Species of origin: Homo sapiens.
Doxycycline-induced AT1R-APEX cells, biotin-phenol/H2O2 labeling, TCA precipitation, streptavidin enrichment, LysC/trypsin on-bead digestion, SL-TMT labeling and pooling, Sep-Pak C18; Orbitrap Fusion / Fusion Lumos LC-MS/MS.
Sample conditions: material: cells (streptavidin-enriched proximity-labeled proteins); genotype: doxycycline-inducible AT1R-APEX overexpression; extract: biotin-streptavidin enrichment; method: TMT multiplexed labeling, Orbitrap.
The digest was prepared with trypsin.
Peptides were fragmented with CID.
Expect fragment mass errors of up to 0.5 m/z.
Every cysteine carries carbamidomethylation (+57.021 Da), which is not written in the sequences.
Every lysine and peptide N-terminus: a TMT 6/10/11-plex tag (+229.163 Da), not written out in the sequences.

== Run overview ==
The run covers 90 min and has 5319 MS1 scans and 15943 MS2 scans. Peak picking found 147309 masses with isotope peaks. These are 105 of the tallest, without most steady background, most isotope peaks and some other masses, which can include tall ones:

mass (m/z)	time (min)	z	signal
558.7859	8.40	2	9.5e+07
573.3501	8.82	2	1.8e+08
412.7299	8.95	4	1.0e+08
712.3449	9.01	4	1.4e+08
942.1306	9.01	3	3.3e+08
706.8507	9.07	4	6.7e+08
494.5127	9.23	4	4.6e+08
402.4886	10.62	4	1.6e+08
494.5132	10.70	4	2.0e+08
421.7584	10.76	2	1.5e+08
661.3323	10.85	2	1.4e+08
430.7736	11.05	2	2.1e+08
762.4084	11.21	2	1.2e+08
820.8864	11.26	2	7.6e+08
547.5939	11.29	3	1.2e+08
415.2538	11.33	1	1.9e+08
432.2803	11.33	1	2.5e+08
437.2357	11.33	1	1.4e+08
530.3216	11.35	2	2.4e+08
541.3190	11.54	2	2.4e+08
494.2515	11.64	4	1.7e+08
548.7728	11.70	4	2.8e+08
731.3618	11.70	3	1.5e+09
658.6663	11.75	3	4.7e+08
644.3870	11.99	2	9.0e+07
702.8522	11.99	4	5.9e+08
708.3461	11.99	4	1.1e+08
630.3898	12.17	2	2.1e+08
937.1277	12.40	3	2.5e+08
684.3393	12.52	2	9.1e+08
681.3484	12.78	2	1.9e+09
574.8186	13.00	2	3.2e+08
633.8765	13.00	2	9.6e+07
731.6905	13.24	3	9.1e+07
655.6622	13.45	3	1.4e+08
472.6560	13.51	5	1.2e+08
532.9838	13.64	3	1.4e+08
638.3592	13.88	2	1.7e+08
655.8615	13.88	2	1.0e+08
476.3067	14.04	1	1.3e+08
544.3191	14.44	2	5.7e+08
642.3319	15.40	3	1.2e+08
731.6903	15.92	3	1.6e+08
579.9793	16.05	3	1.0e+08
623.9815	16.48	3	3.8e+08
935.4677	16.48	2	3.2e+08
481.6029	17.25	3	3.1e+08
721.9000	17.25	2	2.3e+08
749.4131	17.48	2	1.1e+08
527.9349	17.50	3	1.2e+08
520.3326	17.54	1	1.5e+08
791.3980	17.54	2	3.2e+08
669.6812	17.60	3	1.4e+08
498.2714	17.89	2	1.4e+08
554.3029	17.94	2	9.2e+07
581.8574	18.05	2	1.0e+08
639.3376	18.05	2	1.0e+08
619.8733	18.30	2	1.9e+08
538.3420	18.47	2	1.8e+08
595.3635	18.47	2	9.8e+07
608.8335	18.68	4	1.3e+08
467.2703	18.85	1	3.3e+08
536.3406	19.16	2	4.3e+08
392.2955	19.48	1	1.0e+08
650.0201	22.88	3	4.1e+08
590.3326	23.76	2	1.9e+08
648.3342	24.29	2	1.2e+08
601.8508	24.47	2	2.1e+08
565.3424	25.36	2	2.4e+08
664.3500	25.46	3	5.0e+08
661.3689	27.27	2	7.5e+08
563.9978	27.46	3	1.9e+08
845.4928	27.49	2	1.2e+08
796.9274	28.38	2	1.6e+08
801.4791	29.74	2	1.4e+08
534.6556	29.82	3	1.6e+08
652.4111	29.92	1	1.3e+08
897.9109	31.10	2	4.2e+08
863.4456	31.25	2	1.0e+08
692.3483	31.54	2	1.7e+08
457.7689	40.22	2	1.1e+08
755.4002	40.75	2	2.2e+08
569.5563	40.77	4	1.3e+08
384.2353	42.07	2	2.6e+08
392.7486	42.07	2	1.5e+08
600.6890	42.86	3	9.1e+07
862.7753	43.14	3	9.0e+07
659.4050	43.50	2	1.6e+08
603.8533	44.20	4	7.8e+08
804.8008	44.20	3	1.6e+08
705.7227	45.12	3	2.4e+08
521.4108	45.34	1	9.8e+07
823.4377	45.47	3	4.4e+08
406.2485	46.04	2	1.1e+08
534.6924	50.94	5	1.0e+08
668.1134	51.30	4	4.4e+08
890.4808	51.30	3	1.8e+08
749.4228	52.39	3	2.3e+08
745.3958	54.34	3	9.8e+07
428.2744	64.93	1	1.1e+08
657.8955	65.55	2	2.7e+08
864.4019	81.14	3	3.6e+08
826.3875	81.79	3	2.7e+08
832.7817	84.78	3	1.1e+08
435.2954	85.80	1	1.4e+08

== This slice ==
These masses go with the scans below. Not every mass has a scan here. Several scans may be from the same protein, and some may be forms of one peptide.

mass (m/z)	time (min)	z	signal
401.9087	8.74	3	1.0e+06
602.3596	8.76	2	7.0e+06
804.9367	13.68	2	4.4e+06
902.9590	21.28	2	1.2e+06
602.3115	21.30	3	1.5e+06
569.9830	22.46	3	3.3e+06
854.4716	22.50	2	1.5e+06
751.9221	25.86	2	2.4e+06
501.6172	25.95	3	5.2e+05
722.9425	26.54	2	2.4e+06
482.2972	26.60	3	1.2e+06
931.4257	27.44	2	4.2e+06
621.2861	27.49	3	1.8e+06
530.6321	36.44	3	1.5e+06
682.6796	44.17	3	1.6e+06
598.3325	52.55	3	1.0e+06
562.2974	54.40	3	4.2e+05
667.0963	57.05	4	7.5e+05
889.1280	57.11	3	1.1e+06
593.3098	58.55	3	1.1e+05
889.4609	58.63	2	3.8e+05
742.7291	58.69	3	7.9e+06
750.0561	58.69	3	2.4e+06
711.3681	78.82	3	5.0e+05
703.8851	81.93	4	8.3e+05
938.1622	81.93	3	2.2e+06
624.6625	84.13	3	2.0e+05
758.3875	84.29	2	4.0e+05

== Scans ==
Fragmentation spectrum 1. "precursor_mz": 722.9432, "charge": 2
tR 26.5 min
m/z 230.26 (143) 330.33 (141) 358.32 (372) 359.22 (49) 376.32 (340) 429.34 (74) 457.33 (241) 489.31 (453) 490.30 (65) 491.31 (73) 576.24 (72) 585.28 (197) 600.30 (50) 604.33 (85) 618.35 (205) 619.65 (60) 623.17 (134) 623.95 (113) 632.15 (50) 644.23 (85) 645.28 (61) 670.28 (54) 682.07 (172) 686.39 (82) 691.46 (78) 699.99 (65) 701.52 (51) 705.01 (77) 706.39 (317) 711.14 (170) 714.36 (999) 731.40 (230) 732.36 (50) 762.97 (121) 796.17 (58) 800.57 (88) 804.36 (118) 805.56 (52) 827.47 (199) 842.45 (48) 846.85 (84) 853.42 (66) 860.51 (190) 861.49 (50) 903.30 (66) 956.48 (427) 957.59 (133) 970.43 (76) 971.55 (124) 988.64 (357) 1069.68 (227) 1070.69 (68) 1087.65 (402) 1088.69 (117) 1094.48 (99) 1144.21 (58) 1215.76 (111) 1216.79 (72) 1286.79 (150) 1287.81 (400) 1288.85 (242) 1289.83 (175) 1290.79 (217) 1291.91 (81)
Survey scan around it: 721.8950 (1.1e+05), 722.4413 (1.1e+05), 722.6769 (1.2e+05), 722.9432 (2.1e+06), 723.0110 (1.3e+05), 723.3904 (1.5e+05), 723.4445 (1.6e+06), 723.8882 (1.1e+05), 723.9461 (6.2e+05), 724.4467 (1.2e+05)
Peptide matches:
1. QVQELELK | 0.99
Source protein: Carboxyl-terminal PDZ ligand of neuronal nitric oxide synthase protein (NOS1AP, O75052)
Peak labels:
330.33 → a(1)
358.32 → b(1) or y(1)-H2O
376.32 → y(1)
429.34 → a(2)
457.33 → b(2)
489.31 → y(2)
490.30 → y(2) isotope
585.28 → b(3)
600.30 → y(3)-H2O
618.35 → y(3)
686.39 → a(4)
731.40 → y(4)
732.36 → y(4) isotope
827.47 → b(5)
842.45 → y(5)-H2O
860.51 → y(5)
861.49 → y(5) isotope
956.48 → b(6)
957.59 → b(6) isotope
971.55 → y(6)-NH3
988.64 → y(6)
1069.68 → b(7) or y(7)-H2O
1087.65 → y(7)
1088.69 → y(7) isotope

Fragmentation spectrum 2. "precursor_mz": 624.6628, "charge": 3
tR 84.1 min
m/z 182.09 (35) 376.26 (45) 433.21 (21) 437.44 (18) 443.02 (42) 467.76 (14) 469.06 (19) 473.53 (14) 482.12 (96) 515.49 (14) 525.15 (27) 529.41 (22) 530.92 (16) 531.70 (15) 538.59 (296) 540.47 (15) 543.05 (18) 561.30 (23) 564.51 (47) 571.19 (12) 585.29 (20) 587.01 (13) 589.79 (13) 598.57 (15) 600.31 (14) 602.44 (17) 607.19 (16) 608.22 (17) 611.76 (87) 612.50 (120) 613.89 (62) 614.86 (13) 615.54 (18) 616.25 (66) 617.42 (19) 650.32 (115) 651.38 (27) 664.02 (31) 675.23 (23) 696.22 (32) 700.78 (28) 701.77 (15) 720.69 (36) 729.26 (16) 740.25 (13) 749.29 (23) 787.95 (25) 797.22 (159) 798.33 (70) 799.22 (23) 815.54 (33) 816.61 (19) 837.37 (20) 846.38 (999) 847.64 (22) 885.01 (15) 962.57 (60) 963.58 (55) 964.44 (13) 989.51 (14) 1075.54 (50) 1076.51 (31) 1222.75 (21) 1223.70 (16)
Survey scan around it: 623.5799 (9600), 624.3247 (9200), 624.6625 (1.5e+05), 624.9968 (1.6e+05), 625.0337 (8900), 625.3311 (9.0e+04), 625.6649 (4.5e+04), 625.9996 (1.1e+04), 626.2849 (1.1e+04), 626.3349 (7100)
Peptide matches:
1. ELIDDFIFPASNVY | 0.80
Source protein: Ubiquitin carboxyl-terminal hydrolase 9X (USP9X, Q93008), if the peptide is right
Peak labels:
182.09 → y(1)
482.12 → y(4)
538.59 → b(7)++
585.29 → b(3)
611.76 → b(8)++
650.32 → y(6)
797.22 → y(7)
798.33 → y(7) isotope
815.54 → b(5)
816.61 → b(5) isotope
846.38 → b(13)++
962.57 → b(6)
1075.54 → b(7)
1076.51 → b(7) isotope
1222.75 → b(8)
1223.70 → b(8) isotope

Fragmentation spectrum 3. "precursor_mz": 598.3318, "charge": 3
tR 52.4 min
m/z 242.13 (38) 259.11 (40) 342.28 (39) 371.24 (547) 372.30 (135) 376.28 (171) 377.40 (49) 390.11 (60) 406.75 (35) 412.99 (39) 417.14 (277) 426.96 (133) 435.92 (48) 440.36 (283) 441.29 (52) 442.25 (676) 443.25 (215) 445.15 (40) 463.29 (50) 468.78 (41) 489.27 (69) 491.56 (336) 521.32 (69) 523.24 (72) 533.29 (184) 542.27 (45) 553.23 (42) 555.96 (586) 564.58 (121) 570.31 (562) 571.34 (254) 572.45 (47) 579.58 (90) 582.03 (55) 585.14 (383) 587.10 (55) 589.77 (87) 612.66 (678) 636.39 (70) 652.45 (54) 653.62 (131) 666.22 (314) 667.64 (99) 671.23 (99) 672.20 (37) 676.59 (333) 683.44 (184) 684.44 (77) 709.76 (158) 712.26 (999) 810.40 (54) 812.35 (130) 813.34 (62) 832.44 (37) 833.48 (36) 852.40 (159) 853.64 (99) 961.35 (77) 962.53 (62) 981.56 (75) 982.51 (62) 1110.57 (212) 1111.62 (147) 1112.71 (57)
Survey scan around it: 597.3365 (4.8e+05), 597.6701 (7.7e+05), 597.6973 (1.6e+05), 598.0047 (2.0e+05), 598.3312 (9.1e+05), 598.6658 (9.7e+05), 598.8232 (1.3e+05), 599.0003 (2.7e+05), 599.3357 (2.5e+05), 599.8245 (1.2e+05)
Peptide matches:
1. PLPEWEELQAPVR | 0.99
Source protein: GRB2-associated-binding protein 1 (GAB1, Q13480)
Peak labels:
342.28 → y(6)++
371.24 → y(3)
372.30 → y(3) isotope
406.75 → y(7)++
426.96 → b(5)++
440.36 → b(2)
441.29 → b(2) isotope
442.25 → y(4)
443.25 → y(4) isotope
491.56 → b(6)++
555.96 → b(7)++
564.58 → y(9)++
570.31 → y(5)
571.34 → y(5) isotope
612.66 → b(8)++
676.59 → b(9)++
683.44 → y(6)
684.44 → y(6) isotope
712.26 → b(10)++
812.35 → y(7)
813.34 → y(7) isotope
852.40 → b(5)
981.56 → b(6)
1110.57 → b(7)
1111.62 → b(7) isotope

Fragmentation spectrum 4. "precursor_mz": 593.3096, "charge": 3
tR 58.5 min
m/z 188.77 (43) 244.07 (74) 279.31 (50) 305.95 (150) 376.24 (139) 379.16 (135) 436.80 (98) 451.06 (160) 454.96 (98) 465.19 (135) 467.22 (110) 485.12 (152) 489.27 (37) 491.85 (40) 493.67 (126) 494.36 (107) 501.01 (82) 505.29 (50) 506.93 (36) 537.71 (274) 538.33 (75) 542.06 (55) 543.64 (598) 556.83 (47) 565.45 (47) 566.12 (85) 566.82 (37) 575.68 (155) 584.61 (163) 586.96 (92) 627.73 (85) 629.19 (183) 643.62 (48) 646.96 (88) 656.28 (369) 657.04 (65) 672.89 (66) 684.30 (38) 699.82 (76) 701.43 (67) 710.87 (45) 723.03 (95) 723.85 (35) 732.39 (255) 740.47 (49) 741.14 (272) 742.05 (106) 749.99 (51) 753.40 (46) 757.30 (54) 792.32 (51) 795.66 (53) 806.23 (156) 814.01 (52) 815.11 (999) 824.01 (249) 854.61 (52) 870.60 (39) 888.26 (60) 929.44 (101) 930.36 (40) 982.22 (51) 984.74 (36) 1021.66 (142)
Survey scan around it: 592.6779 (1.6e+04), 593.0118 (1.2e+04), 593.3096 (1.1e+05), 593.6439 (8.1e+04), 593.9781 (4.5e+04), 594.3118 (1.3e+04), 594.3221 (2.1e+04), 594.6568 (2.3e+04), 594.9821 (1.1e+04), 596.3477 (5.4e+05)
Peptide matches:
1. ALSQQDGGPLDSTFI | 0.90
Source protein: Suppressor APC domain-containing protein 2 (SAPCD2, Q86UD0)
Peak labels:
279.31 → y(2)
465.19 → b(7)++
467.22 → y(4)
493.67 → b(8)++
629.19 → b(4)
656.28 → b(11)++
699.82 → b(12)++
740.47 → b(5)-NH3
757.30 → b(5)
792.32 → y(7)
815.11 → b(14)-H2O++
824.01 → b(14)++
929.44 → b(7)
930.36 → b(7) isotope
1021.66 → y(10)

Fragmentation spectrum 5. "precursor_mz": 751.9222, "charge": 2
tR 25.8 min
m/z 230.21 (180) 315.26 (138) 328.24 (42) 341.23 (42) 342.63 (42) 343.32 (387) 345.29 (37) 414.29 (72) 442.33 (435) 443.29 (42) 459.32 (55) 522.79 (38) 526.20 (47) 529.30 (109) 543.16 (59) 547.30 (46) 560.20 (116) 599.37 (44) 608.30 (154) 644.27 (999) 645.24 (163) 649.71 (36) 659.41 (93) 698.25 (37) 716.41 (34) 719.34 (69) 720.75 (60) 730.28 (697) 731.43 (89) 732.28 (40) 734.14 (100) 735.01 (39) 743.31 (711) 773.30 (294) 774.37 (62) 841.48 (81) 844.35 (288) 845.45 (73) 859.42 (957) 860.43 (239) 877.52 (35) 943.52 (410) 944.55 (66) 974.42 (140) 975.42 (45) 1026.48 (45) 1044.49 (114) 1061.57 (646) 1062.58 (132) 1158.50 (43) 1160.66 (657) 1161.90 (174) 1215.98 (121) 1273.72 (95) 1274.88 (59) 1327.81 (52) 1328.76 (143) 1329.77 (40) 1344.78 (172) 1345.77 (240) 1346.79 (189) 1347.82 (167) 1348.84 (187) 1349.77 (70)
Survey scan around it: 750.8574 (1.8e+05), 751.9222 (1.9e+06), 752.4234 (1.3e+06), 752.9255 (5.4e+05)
Peptide matches:
1. LVSDEAVTNGLR | 0.99
Source protein: Vang-like protein 1 (VANGL1, Q8TAA9)
Peak labels:
315.26 → a(1)
328.24 → y(3)-NH3
343.32 → b(1)
345.29 → y(3)
414.29 → a(2)
442.33 → b(2)
443.29 → b(2) isotope
459.32 → y(4)
529.30 → b(3)
543.16 → y(5)-NH3
560.20 → y(5)
644.27 → b(4)
645.24 → b(4) isotope
659.41 → y(6)
730.28 → y(7)
731.43 → y(7) isotope
743.31 → prec-H2O++
773.30 → b(5)
774.37 → b(5) isotope
841.48 → y(8)-H2O
844.35 → b(6)
845.45 → b(6) isotope
859.42 → y(8)
860.43 → y(8) isotope
943.52 → b(7)
944.55 → b(7) isotope
974.42 → y(9)
975.42 → y(9) isotope
1026.48 → b(8)-H2O
1044.49 → b(8)
1061.57 → y(10)
1062.58 → y(10) isotope
1158.50 → b(9)
1160.66 → y(11)
1328.76 → b(11)
1329.77 → b(11) isotope

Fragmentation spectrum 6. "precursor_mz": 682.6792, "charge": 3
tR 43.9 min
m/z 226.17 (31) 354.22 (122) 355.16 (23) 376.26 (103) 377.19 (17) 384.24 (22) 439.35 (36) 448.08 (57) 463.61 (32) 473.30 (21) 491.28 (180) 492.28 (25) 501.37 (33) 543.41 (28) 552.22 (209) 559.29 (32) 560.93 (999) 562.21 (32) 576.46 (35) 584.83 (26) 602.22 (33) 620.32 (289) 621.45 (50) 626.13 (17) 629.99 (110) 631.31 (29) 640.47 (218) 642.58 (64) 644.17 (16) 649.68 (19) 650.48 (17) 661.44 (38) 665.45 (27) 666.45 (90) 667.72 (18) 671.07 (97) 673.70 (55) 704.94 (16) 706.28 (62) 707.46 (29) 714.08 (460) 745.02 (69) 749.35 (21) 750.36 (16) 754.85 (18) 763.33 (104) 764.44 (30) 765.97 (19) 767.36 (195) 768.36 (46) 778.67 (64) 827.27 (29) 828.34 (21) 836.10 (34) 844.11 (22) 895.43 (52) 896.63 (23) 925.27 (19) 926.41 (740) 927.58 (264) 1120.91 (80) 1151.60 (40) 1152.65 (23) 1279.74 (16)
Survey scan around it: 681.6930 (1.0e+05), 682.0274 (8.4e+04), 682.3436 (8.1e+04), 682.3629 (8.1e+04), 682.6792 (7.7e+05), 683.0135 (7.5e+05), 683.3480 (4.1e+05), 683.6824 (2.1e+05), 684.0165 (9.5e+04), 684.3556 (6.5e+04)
Peptide matches:
1. DDVFGYPQQFEDK | 0.99
Source protein: Ubiquitin carboxyl-terminal hydrolase 9X (USP9X, Q93008)
Peak labels:
376.26 → y(1)
377.19 → y(1) isotope
384.24 → y(4)++
463.61 → b(6)++
473.30 → y(2)-H2O
491.28 → y(2)
492.28 → y(2) isotope
552.22 → y(7)-NH3++ or y(7)-H2O++
559.29 → b(3)
560.93 → y(7)++
576.46 → b(8)++
602.22 → y(3)-H2O
620.32 → y(3)
621.45 → y(3) isotope
631.31 → b(9)-H2O++
640.47 → b(9)++
671.07 → y(9)++
706.28 → b(4)
707.46 → b(4) isotope
714.08 → b(10)++
749.35 → y(4)-H2O
763.33 → b(5)
764.44 → b(5) isotope
767.36 → y(4)
768.36 → y(4) isotope
895.43 → y(5)
896.63 → y(5) isotope
926.41 → b(6)
927.58 → b(6) isotope
1151.60 → b(8)
1152.65 → b(8) isotope

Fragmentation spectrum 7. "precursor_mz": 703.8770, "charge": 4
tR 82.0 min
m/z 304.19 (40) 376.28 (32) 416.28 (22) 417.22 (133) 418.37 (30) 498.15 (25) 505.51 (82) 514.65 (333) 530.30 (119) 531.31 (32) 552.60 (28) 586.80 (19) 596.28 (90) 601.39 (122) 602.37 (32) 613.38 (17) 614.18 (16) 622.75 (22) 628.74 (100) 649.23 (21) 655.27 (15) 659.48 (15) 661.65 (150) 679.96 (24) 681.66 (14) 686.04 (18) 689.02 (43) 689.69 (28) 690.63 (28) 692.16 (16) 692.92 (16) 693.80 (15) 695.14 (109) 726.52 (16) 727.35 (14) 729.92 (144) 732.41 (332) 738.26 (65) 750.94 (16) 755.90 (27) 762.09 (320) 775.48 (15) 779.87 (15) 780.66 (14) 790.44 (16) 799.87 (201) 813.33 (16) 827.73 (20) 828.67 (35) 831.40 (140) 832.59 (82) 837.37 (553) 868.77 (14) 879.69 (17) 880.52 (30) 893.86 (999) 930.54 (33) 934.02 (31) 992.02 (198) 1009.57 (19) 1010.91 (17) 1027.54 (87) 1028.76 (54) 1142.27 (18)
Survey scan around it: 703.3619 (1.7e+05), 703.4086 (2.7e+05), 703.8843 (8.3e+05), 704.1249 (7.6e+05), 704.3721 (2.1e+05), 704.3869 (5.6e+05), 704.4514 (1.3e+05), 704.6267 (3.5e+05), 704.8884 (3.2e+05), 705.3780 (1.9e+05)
Peptide matches:
1. MQEDFLVHEVTNLPVTEALIER | 0.99
Source protein: TBC1 domain family member 10B (TBC1D10B, Q4KMP7)
Peak labels:
304.19 → y(2)
416.28 → y(7)++
417.22 → y(3)
418.37 → y(3) isotope
514.65 → y(9)++
530.30 → y(4)
531.31 → y(4) isotope
601.39 → y(5)
602.37 → y(5) isotope
679.96 → b(9)++
732.41 → y(19)+++
831.40 → y(7)
832.59 → y(7) isotope
837.37 → b(12)++
880.52 → b(5)
893.86 → b(13)++
930.54 → y(8)
1027.54 → y(9)

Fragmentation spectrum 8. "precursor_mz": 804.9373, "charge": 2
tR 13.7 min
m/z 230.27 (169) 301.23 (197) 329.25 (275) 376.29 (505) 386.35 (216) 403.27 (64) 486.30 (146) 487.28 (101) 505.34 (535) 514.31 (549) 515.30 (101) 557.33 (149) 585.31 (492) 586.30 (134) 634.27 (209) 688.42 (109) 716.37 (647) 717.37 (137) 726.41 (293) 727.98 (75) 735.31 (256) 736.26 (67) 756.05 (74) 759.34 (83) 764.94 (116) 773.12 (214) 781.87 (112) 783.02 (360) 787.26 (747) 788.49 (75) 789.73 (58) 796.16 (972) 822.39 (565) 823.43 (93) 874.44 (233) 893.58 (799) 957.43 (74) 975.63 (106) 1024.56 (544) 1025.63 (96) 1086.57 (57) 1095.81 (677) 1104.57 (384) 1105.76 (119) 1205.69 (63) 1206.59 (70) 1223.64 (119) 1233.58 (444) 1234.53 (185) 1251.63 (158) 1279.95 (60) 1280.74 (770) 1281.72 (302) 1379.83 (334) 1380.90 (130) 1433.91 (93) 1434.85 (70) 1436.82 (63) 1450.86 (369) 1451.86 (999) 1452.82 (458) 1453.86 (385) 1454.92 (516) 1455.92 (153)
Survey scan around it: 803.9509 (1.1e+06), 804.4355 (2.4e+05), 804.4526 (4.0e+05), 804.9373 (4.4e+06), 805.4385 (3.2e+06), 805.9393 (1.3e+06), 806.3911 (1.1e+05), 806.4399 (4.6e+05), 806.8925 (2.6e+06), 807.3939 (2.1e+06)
Peptide matches:
1. VGQAMASTEEK | 0.99
Source protein: Dolichyl-diphosphooligosaccharide--protein glycosyltransferase subunit STT3A (STT3A, P46977)
Peak labels:
301.23 → a(1)
329.25 → b(1)
376.29 → y(1)
386.35 → b(2)
486.30 → a(3)
505.34 → y(2)
514.31 → b(3)
515.30 → b(3) isotope
557.33 → a(4)
585.31 → b(4)
586.30 → b(4) isotope
634.27 → y(3)
688.42 → a(5)
716.37 → b(5)
735.31 → y(4)
736.26 → y(4) isotope
796.16 → prec-H2O++
822.39 → y(5)
823.43 → y(5) isotope
874.44 → b(7)
893.58 → y(6)
957.43 → b(8)-H2O
975.63 → b(8)
1024.56 → y(7)
1025.63 → y(7) isotope
1086.57 → b(9)-H2O
1104.57 → b(9)
1105.76 → b(9) isotope
1206.59 → y(9)-NH3
1223.64 → y(9)
1233.58 → b(10)
1234.53 → b(10) isotope
1280.74 → y(10)
1281.72 → y(10) isotope

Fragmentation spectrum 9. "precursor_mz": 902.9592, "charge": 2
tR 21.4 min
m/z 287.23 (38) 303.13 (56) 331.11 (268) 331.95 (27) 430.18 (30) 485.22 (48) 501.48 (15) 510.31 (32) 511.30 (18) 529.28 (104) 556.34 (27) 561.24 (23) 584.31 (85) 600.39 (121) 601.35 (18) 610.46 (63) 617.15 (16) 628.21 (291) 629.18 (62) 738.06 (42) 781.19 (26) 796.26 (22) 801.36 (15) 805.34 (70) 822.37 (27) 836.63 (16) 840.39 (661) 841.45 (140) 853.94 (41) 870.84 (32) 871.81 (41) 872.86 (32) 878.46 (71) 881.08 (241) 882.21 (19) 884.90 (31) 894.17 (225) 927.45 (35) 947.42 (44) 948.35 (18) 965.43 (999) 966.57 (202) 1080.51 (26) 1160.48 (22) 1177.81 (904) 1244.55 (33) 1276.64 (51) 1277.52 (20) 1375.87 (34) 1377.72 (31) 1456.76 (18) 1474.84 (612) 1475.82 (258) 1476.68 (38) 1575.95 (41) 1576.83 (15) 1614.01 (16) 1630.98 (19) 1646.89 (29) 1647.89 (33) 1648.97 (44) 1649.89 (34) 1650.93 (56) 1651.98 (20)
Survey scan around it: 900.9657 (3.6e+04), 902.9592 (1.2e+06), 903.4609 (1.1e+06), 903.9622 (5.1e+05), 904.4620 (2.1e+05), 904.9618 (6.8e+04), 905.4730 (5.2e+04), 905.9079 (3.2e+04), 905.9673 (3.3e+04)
Peptide matches:
1. TPTVPDSPGYMGPTR | 0.99
Source protein: Protein MTSS 2 (MTSS2, Q765P7)
Peak labels:
303.13 → a(1)
331.11 → b(1)
430.18 → y(4)
529.28 → b(3)
561.24 → y(5)
600.39 → a(4)
610.46 → b(4)-H2O
628.21 → b(4)
629.18 → b(4) isotope
738.06 → y(14)++
781.19 → y(7)
822.37 → b(6)-H2O
840.39 → b(6)
841.45 → b(6) isotope
878.46 → y(8)
894.17 → prec-H2O++
927.45 → b(7)
947.42 → y(9)-H2O
965.43 → y(9)
966.57 → y(9) isotope
1080.51 → y(10)
1160.48 → y(11)-NH3
1177.81 → y(11)
1244.55 → b(10)
1276.64 → y(12)
1277.52 → y(12) isotope
1375.87 → b(11)
1377.72 → y(13)
1456.76 → y(14)-H2O
1474.84 → y(14)
1475.82 → y(14) isotope

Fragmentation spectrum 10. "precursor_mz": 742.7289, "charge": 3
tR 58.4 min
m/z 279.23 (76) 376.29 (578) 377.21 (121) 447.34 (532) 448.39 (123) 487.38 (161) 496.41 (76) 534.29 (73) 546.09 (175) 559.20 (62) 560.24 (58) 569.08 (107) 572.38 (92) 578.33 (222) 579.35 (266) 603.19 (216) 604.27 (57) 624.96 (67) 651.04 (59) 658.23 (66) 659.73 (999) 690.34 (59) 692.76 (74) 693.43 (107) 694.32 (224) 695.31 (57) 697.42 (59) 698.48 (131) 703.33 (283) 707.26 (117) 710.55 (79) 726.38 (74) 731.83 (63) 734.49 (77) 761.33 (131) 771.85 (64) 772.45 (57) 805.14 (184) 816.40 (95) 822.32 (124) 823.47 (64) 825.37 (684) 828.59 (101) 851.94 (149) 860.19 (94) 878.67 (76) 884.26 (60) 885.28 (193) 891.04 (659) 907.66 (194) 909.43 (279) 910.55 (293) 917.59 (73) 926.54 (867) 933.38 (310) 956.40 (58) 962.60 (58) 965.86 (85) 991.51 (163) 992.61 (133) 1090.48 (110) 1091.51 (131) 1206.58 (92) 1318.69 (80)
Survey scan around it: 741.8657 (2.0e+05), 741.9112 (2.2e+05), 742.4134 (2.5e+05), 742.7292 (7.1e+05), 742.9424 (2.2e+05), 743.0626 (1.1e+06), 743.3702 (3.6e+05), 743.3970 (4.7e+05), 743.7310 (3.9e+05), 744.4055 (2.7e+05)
Peptide matches:
1. YSVDPSIVNISDEMAK | 0.99
Source protein: Isoform 6 of Sodium bicarbonate cotransporter 3 (SLC4A7, Q9Y6M7-6) (or a close relative)
Peak labels:
376.29 → y(1)
377.21 → y(1) isotope
447.34 → y(2)
448.39 → y(2) isotope
546.09 → b(8)++
569.08 → y(8)++
578.33 → y(3)
579.35 → b(3)
603.19 → b(9)++
659.73 → b(10)++
690.34 → y(4)-NH3
694.32 → b(4)
695.31 → b(4) isotope
703.33 → b(11)++
707.26 → y(4)
822.32 → y(5)
823.47 → y(5) isotope
825.37 → b(13)++
909.43 → y(6)
991.51 → b(7)
1090.48 → b(8)

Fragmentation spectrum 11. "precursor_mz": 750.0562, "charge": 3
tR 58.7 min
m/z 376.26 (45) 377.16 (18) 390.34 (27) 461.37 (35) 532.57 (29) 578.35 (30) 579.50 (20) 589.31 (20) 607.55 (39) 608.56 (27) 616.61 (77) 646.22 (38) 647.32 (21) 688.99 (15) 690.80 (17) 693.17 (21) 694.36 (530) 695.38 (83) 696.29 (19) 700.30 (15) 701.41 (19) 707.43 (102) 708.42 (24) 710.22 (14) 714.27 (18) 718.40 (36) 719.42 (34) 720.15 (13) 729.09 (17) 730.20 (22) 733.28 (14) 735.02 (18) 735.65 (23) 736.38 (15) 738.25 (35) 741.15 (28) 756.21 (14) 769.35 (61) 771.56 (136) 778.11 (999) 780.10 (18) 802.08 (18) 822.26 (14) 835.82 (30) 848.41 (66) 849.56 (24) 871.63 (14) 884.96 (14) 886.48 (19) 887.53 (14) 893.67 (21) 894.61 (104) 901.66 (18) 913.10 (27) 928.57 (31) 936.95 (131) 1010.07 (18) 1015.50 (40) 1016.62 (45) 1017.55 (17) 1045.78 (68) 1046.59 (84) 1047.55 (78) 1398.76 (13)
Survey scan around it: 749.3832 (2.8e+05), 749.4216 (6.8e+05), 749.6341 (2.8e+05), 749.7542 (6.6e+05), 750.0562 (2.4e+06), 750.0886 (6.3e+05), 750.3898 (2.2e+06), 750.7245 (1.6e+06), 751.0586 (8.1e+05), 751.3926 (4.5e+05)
Against scan 10, the neutral mass is about 21.98 Da heavier. Shared peaks include scan 10's b(4), y(1), y(3) and y(4).
Peptide matches:
1. YSVDPSIVNISDEMAK, carrying a sodium ion in place of a proton (+21.982 Da) at an undetermined site | 0.90
Source protein: Isoform 6 of Sodium bicarbonate cotransporter 3 (SLC4A7, Q9Y6M7-6) (or a close relative)
Peak labels:
376.26 → y(1)
578.35 → y(3)
694.36 → b(4)
695.38 → b(4) isotope
707.43 → y(4)
708.42 → y(4) isotope
771.56 → b(12)++
778.11 → y(12)++
936.95 → b(15)++

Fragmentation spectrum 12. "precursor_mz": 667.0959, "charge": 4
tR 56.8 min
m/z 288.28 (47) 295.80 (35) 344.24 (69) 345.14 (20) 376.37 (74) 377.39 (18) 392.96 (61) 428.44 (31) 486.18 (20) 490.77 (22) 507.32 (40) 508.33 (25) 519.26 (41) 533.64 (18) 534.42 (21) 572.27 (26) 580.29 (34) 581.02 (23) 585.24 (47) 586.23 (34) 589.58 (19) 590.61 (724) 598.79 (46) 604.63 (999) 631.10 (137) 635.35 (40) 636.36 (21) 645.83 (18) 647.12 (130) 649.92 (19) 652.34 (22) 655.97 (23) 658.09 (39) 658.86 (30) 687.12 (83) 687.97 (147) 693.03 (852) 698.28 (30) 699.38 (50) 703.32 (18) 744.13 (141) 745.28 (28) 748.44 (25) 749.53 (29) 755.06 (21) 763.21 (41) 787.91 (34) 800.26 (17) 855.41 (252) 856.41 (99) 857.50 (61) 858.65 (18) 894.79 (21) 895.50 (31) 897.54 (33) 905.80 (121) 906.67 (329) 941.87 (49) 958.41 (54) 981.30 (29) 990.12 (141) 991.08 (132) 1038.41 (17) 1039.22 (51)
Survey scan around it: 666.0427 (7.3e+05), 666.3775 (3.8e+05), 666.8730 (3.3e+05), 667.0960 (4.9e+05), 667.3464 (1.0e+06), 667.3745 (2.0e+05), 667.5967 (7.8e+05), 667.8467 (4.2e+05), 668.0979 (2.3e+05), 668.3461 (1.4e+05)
Peptide matches:
1. CEAPPAPNLLLTCDRPDLDLR | 0.99
Source protein: Ephrin-B3 (EFNB3, Q15768)
Peak labels:
288.28 → y(2)
519.26 → b(2)
590.61 → b(9)++ or b(3)
604.63 → y(15)+++
631.10 → y(10)++ or y(5)
647.12 → b(10)++
693.03 → y(18)+++
744.13 → y(12)++
855.41 → b(6)
856.41 → b(6) isotope
905.80 → y(15)++
990.12 → y(17)++

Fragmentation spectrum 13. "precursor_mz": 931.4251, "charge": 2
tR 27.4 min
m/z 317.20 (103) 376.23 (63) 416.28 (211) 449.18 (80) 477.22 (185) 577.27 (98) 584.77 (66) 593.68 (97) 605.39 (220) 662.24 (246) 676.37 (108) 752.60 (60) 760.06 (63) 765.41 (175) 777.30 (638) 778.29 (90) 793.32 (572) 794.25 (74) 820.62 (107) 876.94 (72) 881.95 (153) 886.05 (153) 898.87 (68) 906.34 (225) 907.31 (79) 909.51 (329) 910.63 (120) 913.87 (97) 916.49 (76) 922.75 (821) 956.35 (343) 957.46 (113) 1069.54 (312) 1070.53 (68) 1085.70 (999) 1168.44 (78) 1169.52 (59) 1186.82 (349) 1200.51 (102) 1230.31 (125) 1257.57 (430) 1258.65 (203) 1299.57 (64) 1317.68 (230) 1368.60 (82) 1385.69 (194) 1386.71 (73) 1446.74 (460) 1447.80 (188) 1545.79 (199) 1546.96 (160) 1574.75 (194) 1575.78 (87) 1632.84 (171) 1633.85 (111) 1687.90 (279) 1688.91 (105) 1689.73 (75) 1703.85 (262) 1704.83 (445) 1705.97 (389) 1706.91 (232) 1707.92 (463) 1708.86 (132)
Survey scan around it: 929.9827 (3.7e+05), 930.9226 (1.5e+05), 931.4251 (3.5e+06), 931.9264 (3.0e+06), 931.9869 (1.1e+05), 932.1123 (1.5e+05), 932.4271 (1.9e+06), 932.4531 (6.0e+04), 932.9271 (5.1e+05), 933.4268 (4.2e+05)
Peptide matches:
1. SCQGMYETMEQLR | 0.99
Source protein: TBC1 domain family member 10B (TBC1D10B, Q4KMP7)
Peak labels:
317.20 → b(1)
416.28 → y(3)
449.18 → a(2)
477.22 → b(2)
577.27 → a(3)
605.39 → b(3)
662.24 → b(4)
676.37 → y(5)
765.41 → a(5)
777.30 → y(6)
778.29 → y(6) isotope
793.32 → b(5)
794.25 → b(5) isotope
906.34 → y(7)
907.31 → y(7) isotope
922.75 → prec-H2O++
956.35 → b(6)
957.46 → b(6) isotope
1069.54 → y(8)
1070.53 → y(8) isotope
1085.70 → b(7)
1168.44 → b(8)-H2O
1186.82 → b(8)
1200.51 → y(9)
1257.57 → y(10)
1258.65 → y(10) isotope
1299.57 → b(9)-H2O
1317.68 → b(9)
1368.60 → y(11)-NH3
1385.69 → y(11)
1386.71 → y(11) isotope
1446.74 → b(10)
1447.80 → b(10) isotope
1545.79 → y(12)
1546.96 → y(12) isotope
1574.75 → b(11)
1575.78 → b(11) isotope
1687.90 → b(12)
1688.91 → b(12) isotope

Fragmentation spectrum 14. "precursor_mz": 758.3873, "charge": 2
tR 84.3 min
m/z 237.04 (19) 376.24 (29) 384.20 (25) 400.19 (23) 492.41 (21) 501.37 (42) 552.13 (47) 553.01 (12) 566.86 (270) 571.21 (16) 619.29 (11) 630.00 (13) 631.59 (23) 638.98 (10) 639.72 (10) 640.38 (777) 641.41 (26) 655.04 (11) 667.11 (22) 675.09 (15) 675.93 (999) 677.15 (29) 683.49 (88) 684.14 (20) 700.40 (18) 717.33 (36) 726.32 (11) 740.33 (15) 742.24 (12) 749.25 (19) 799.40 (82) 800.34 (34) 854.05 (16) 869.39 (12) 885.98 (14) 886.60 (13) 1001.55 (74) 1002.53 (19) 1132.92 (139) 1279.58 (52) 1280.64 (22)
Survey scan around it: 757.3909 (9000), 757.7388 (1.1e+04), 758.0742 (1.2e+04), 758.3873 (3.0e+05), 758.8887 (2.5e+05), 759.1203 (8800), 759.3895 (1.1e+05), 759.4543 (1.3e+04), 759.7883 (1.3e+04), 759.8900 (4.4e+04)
Peptide matches:
1. VIEEVSDMFAF | 0.90
Source protein: Prolyl endopeptidase (PREP, P48147)
Peak labels:
384.20 → y(3)
683.49 → b(4)-NH3
717.33 → y(6)
799.40 → b(5)
800.34 → b(5) isotope
1001.55 → b(7)
1002.53 → b(7) isotope
1132.92 → b(8)
1279.58 → b(9)
1280.64 → b(9) isotope

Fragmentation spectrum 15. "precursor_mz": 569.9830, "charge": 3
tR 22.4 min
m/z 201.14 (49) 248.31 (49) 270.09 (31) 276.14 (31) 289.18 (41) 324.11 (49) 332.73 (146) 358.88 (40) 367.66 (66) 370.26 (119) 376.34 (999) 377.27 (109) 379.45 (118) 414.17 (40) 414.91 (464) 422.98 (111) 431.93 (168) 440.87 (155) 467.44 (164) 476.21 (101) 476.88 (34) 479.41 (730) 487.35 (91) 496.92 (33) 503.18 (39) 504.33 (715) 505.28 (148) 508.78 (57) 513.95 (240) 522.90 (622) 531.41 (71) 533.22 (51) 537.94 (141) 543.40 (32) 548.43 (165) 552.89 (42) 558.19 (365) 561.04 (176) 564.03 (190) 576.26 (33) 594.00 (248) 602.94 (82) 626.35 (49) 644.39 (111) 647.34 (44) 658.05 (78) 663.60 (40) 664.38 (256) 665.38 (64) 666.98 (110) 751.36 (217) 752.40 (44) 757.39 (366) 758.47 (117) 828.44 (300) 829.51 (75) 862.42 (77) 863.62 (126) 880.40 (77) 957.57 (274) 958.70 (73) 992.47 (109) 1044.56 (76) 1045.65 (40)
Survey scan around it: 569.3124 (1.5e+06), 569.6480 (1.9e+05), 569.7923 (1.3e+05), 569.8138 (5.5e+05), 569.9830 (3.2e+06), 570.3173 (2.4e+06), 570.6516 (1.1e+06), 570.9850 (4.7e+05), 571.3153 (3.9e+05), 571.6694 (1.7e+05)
Peptide matches:
1. AELTIAESCQK | 0.99
Source protein: Transmembrane protein 132E (TMEM132E, Q6IEE7)
Peak labels:
332.73 → y(3)++
370.26 → b(5)-H2O++
376.34 → y(1)
377.27 → y(1) isotope
379.45 → b(5)++
414.91 → b(6)++
431.93 → y(5)-H2O++
440.87 → y(5)++
467.44 → y(6)-H2O++
476.21 → y(6)++
479.41 → b(7)++
487.35 → y(2)-NH3
504.33 → y(2)
505.28 → y(2) isotope
513.95 → b(8)-H2O++
522.90 → b(8)++
543.40 → b(3)
564.03 → prec-H2O+++
594.00 → b(9)-H2O++
602.94 → b(9)++
626.35 → b(4)-H2O
644.39 → b(4)
647.34 → y(3)-NH3
664.38 → y(3)
665.38 → y(3) isotope
666.98 → b(10)++
751.36 → y(4)
752.40 → y(4) isotope
757.39 → b(5)
758.47 → b(5) isotope
828.44 → b(6)
829.51 → b(6) isotope
862.42 → y(5)-H2O
880.40 → y(5)
957.57 → b(7)
958.70 → b(7) isotope
1044.56 → b(8)
1045.65 → b(8) isotope

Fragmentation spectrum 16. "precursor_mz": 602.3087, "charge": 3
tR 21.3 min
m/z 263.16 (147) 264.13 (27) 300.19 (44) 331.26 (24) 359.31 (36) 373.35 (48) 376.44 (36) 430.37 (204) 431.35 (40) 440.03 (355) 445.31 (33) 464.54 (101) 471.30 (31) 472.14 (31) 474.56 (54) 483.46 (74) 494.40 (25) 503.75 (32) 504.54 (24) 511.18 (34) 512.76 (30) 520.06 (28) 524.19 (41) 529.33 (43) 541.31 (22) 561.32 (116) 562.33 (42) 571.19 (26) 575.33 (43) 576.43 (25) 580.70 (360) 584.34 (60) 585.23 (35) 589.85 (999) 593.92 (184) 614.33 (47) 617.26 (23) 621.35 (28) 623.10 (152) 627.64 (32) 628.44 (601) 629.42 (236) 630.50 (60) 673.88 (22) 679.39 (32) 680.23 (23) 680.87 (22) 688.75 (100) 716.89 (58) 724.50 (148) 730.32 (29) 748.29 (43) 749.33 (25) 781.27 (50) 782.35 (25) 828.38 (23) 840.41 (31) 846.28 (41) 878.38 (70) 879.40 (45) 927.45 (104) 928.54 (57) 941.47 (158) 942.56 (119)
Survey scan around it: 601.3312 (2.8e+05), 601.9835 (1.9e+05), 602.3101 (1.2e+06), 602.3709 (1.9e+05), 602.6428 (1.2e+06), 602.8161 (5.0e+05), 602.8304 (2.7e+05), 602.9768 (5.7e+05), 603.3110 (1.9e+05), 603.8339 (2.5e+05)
Same neutral mass as scan 9, in a different charge state and at about the same time. Shared peaks include scan 9's b(3), b(4), b(6), b(7), y(4), y(5), y(7) and y(8).
Peptide matches:
1. TPTVPDSPGYMGPTR | 0.99
Source protein: Protein MTSS 2 (MTSS2, Q765P7)
Peak labels:
331.26 → b(1)
373.35 → y(3)
430.37 → y(4)
431.35 → y(4) isotope
440.03 → y(8)++
464.54 → b(7)++
483.46 → y(9)++
529.33 → b(3)
561.32 → y(5)
562.33 → y(5) isotope
623.10 → b(10)++
628.44 → b(4)
629.42 → b(4) isotope
688.75 → b(11)++
724.50 → y(6)
781.27 → y(7)
782.35 → y(7) isotope
840.41 → b(6)
878.38 → y(8)
879.40 → y(8) isotope
927.45 → b(7)
928.54 → b(7) isotope

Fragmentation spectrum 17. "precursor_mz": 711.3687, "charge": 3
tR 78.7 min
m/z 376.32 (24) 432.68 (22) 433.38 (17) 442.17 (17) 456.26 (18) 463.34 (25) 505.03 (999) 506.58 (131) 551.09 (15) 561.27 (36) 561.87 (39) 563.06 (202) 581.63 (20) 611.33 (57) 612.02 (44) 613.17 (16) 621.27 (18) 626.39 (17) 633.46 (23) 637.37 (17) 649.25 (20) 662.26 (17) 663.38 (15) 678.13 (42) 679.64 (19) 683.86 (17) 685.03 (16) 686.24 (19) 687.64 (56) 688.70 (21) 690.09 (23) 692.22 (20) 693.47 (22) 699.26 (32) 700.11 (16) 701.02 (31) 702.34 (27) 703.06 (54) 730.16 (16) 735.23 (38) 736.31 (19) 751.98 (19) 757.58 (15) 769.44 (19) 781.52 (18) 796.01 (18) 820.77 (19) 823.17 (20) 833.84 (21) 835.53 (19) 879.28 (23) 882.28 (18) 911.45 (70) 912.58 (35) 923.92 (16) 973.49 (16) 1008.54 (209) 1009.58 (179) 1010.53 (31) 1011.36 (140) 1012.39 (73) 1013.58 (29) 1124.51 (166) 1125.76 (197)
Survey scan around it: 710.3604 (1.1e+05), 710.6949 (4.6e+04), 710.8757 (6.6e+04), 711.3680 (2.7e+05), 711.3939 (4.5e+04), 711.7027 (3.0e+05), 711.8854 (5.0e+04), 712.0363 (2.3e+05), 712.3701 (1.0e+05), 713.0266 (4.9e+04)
Peptide matches:
1. EECSFELPPGALDGLLR | 0.99
Source protein: Rab11 family-interacting protein 5 (RAB11FIP5, Q9BXF6)
Peak labels:
505.03 → y(10)++
561.27 → y(11)++
611.33 → b(8)++
699.26 → y(13)++
735.23 → b(4)
736.31 → b(4) isotope
911.45 → y(9)
912.58 → y(9) isotope
1008.54 → y(10)
1011.36 → b(6)
1012.39 → b(6) isotope
1124.51 → b(7)

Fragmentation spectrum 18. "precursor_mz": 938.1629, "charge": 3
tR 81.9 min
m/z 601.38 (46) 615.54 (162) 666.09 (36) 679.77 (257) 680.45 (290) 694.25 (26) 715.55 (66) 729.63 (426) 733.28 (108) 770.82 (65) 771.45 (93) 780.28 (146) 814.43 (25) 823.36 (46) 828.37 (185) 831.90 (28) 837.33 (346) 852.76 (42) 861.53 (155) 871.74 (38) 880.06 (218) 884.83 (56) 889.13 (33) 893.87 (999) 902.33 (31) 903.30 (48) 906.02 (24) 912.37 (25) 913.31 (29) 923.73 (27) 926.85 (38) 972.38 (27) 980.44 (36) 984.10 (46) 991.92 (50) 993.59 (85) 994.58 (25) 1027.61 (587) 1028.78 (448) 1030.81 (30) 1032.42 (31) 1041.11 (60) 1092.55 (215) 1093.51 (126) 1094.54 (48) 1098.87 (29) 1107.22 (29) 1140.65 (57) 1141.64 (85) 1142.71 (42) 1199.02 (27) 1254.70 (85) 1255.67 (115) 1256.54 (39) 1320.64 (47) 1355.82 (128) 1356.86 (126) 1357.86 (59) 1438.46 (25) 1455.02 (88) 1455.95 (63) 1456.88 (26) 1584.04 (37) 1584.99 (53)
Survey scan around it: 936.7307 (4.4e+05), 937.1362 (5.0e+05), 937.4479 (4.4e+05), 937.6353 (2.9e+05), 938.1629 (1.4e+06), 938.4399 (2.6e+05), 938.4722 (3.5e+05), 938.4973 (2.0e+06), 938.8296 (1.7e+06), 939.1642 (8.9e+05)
Same neutral mass as scan 7, in a different charge state and at about the same time. The peaks in common include that scan's b(9)++, b(12)++, b(13)++ and y(9).
Peptide matches:
1. MQEDFLVHEVTNLPVTEALIER | 0.99
Source protein: TBC1 domain family member 10B (TBC1D10B, Q4KMP7)
Peak labels:
615.54 → b(8)++
679.77 → b(9)++
729.63 → b(10)++
733.28 → b(4)
780.28 → b(11)++
814.43 → y(7)-NH3
828.37 → b(12)-NH3++ or b(12)-H2O++
837.33 → b(12)++
893.87 → b(13)++
993.59 → b(6)
994.58 → b(6) isotope
1027.61 → y(9)
1028.78 → y(9) isotope
1092.55 → b(7)
1093.51 → b(7) isotope
1140.65 → y(10)
1254.70 → y(11)
1355.82 → y(12)
1356.86 → y(12) isotope
1455.02 → y(13)
1455.95 → y(13) isotope
1584.04 → y(14)

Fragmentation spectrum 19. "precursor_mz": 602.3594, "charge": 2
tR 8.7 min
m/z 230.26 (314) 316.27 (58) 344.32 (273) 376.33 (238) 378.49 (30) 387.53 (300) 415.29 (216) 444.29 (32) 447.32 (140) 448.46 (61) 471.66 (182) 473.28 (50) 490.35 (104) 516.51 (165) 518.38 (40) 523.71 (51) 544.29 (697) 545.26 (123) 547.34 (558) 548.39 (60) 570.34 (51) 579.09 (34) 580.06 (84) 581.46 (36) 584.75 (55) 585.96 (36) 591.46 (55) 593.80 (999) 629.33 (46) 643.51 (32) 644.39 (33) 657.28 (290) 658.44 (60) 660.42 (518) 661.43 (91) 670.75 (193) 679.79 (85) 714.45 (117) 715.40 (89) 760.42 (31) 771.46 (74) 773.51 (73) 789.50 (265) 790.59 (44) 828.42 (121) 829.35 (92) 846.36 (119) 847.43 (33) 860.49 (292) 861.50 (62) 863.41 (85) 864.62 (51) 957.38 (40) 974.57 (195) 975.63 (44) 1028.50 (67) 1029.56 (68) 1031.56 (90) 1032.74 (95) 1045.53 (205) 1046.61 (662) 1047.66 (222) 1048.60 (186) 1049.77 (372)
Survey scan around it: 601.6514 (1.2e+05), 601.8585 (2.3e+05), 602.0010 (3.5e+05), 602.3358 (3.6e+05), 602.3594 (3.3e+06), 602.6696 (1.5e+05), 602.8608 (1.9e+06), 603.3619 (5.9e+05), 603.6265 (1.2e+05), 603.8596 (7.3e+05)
Peptide matches:
1. NAEIGNK | 0.90
Source protein: Dolichyl-diphosphooligosaccharide--protein glycosyltransferase subunit STT3A (STT3A, P46977) (or a close relative)
Peak labels:
316.27 → a(1)
344.32 → b(1)
376.33 → y(1)
415.29 → b(2)
473.28 → y(2)-NH3
490.35 → y(2)
544.29 → b(3)
545.26 → b(3) isotope
547.34 → y(3)
548.39 → y(3) isotope
629.33 → a(4)
657.28 → b(4)
658.44 → b(4) isotope
660.42 → y(4)
661.43 → y(4) isotope
714.45 → b(5)
771.46 → y(5)-H2O
789.50 → y(5)
790.59 → y(5) isotope
828.42 → b(6)
860.49 → y(6)
861.50 → y(6) isotope

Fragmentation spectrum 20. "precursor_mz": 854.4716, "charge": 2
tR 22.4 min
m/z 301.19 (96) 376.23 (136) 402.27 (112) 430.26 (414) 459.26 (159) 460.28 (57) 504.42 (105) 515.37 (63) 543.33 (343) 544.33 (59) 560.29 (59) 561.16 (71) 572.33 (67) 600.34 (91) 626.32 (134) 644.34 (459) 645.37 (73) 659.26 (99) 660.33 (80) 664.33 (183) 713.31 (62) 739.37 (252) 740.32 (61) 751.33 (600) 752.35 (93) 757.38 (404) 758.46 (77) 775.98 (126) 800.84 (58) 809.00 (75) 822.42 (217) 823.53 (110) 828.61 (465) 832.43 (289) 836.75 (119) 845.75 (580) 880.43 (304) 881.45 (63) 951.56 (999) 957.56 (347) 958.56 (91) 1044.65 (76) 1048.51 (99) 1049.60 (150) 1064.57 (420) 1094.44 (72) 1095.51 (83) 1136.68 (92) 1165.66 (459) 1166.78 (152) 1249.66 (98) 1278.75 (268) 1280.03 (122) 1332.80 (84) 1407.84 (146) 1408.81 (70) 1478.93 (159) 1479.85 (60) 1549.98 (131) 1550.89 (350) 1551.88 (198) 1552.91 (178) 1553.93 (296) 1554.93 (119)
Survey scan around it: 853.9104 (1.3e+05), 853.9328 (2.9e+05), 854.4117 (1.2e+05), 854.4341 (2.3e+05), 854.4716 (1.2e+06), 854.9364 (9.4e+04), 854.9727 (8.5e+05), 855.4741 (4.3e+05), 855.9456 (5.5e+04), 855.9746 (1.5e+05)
The same neutral mass as scan 15, in a different charge state and at about the same time. Shared peaks include that scan's b(6), b(7), b(8), y(1), y(2), y(3), y(4) and y(5).
Peptide matches:
1. AELTIAESCQK | 0.99
Source protein: Transmembrane protein 132E (TMEM132E, Q6IEE7)
Peak labels:
301.19 → b(1)
376.23 → y(1)
402.27 → a(2)
430.26 → b(2)
504.42 → y(2)
515.37 → a(3)
543.33 → b(3)
544.33 → b(3) isotope
626.32 → b(4)-H2O
644.34 → b(4)
645.37 → b(4) isotope
664.33 → y(3)
739.37 → b(5)-H2O
740.32 → b(5)-H2O isotope
751.33 → y(4)
752.35 → y(4) isotope
757.38 → b(5)
758.46 → b(5) isotope
828.61 → b(6)
845.75 → prec-H2O++
880.43 → y(5)
881.45 → y(5) isotope
951.56 → y(6)
957.56 → b(7)
958.56 → b(7) isotope
1044.65 → b(8)
1064.57 → y(7)
1165.66 → y(8)
1166.78 → y(8) isotope
1278.75 → y(9)
1332.80 → b(10)
1407.84 → y(10)
1408.81 → y(10) isotope

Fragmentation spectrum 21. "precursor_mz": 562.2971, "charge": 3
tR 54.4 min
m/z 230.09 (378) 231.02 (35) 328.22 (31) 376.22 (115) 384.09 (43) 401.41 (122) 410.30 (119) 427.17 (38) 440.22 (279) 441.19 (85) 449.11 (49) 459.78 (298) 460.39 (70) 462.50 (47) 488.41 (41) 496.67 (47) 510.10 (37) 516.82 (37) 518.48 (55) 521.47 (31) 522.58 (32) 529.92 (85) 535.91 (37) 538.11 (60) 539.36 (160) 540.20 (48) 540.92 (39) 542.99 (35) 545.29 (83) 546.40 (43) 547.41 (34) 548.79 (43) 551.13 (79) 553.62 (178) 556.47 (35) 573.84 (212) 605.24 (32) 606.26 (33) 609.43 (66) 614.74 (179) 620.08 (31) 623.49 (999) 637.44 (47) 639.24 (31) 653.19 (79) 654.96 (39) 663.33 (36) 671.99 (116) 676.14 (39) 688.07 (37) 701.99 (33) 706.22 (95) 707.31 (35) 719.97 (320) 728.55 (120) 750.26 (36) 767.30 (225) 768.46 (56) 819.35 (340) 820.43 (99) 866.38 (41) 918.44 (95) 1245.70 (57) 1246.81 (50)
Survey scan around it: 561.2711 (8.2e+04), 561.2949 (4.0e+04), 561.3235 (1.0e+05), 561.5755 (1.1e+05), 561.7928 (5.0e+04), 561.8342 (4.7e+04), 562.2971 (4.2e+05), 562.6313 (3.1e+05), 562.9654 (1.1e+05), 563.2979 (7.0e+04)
Peptide matches:
1. MEDTLVNNVPLPN | 0.99
Source protein: Protein PRRC2C (PRRC2C, Q9Y520)
Peak labels:
230.09 → y(2)
410.30 → b(5)++
440.22 → y(4)
441.19 → y(4) isotope
459.78 → b(6)++
516.82 → b(7)++
539.36 → y(5)
540.20 → y(5) isotope
573.84 → b(8)++
605.24 → b(3)
614.74 → b(9)-H2O++ or b(9)-NH3++
623.49 → b(9)++
671.99 → b(10)++
706.22 → b(4)
707.31 → b(4) isotope
728.55 → b(11)++
767.30 → y(7)
768.46 → y(7) isotope
819.35 → b(5)
820.43 → b(5) isotope
866.38 → y(8)
918.44 → b(6)
1245.70 → b(9)
1246.81 → b(9) isotope

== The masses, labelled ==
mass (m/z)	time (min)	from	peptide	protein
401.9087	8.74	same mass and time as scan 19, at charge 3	NAEIGNK	STT3A (or a close relative)
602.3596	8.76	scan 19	NAEIGNK	STT3A (or a close relative)
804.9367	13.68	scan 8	VGQAMASTEEK	STT3A
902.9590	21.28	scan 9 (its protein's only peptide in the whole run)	TPTVPDSPGYMGPTR	MTSS2 (rests on one peptide)
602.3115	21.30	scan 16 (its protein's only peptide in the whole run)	TPTVPDSPGYMGPTR	MTSS2 (rests on one peptide)
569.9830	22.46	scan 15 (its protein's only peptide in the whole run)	AELTIAESCQK	TMEM132E (rests on one peptide)
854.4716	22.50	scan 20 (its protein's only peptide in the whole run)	AELTIAESCQK	TMEM132E (rests on one peptide)
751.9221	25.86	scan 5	LVSDEAVTNGLR	VANGL1
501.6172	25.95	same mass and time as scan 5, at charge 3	LVSDEAVTNGLR	VANGL1
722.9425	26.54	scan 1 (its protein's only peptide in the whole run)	QVQELELK	NOS1AP (rests on one peptide)
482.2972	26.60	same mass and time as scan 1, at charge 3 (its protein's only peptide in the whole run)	QVQELELK	NOS1AP (rests on one peptide)
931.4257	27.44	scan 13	SCQGMYETMEQLR	TBC1D10B
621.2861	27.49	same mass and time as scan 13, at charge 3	SCQGMYETMEQLR	TBC1D10B
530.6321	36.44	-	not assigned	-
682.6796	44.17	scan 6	DDVFGYPQQFEDK	USP9X
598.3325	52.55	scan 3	PLPEWEELQAPVR	GAB1
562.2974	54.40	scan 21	MEDTLVNNVPLPN	PRRC2C
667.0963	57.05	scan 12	CEAPPAPNLLLTCDRPDLDLR	EFNB3
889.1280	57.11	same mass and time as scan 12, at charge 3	CEAPPAPNLLLTCDRPDLDLR	EFNB3
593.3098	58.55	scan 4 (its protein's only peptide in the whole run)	ALSQQDGGPLDSTFI	SAPCD2 (rests on one peptide)
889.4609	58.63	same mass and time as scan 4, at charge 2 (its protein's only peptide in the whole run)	ALSQQDGGPLDSTFI	SAPCD2 (rests on one peptide)
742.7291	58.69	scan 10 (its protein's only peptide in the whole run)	YSVDPSIVNISDEMAK	SLC4A7 (or a close relative) (rests on one peptide)
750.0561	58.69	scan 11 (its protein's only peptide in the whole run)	YSVDPSIVNISDEMAK with a sodium ion in place of a proton (+21.982 Da) (unlocalised)	SLC4A7 (or a close relative) (rests on one peptide)
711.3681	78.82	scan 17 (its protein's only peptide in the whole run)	EECSFELPPGALDGLLR	RAB11FIP5 (rests on one peptide)
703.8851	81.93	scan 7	MQEDFLVHEVTNLPVTEALIER	TBC1D10B
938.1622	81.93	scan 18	MQEDFLVHEVTNLPVTEALIER	TBC1D10B
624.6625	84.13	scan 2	ELIDDFIFPASNVY (uncertain)	USP9X, if the peptide is right
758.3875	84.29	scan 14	VIEEVSDMFAF	PREP

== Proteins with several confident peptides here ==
- Scans 7, 13 and 18: 2 peptides of TBC1 domain family member 10B (TBC1D10B, Q4KMP7). These scans cover residues 572-584 and 591-612 of its 808 residues.
- Scans 8 and 19: 2 peptides of Dolichyl-diphosphooligosaccharide--protein glycosyltransferase subunit STT3A (STT3A, P46977). These scans cover residues 555-565 and 665-671 of its 705 residues. 1 of the peptides could also come from a close relative.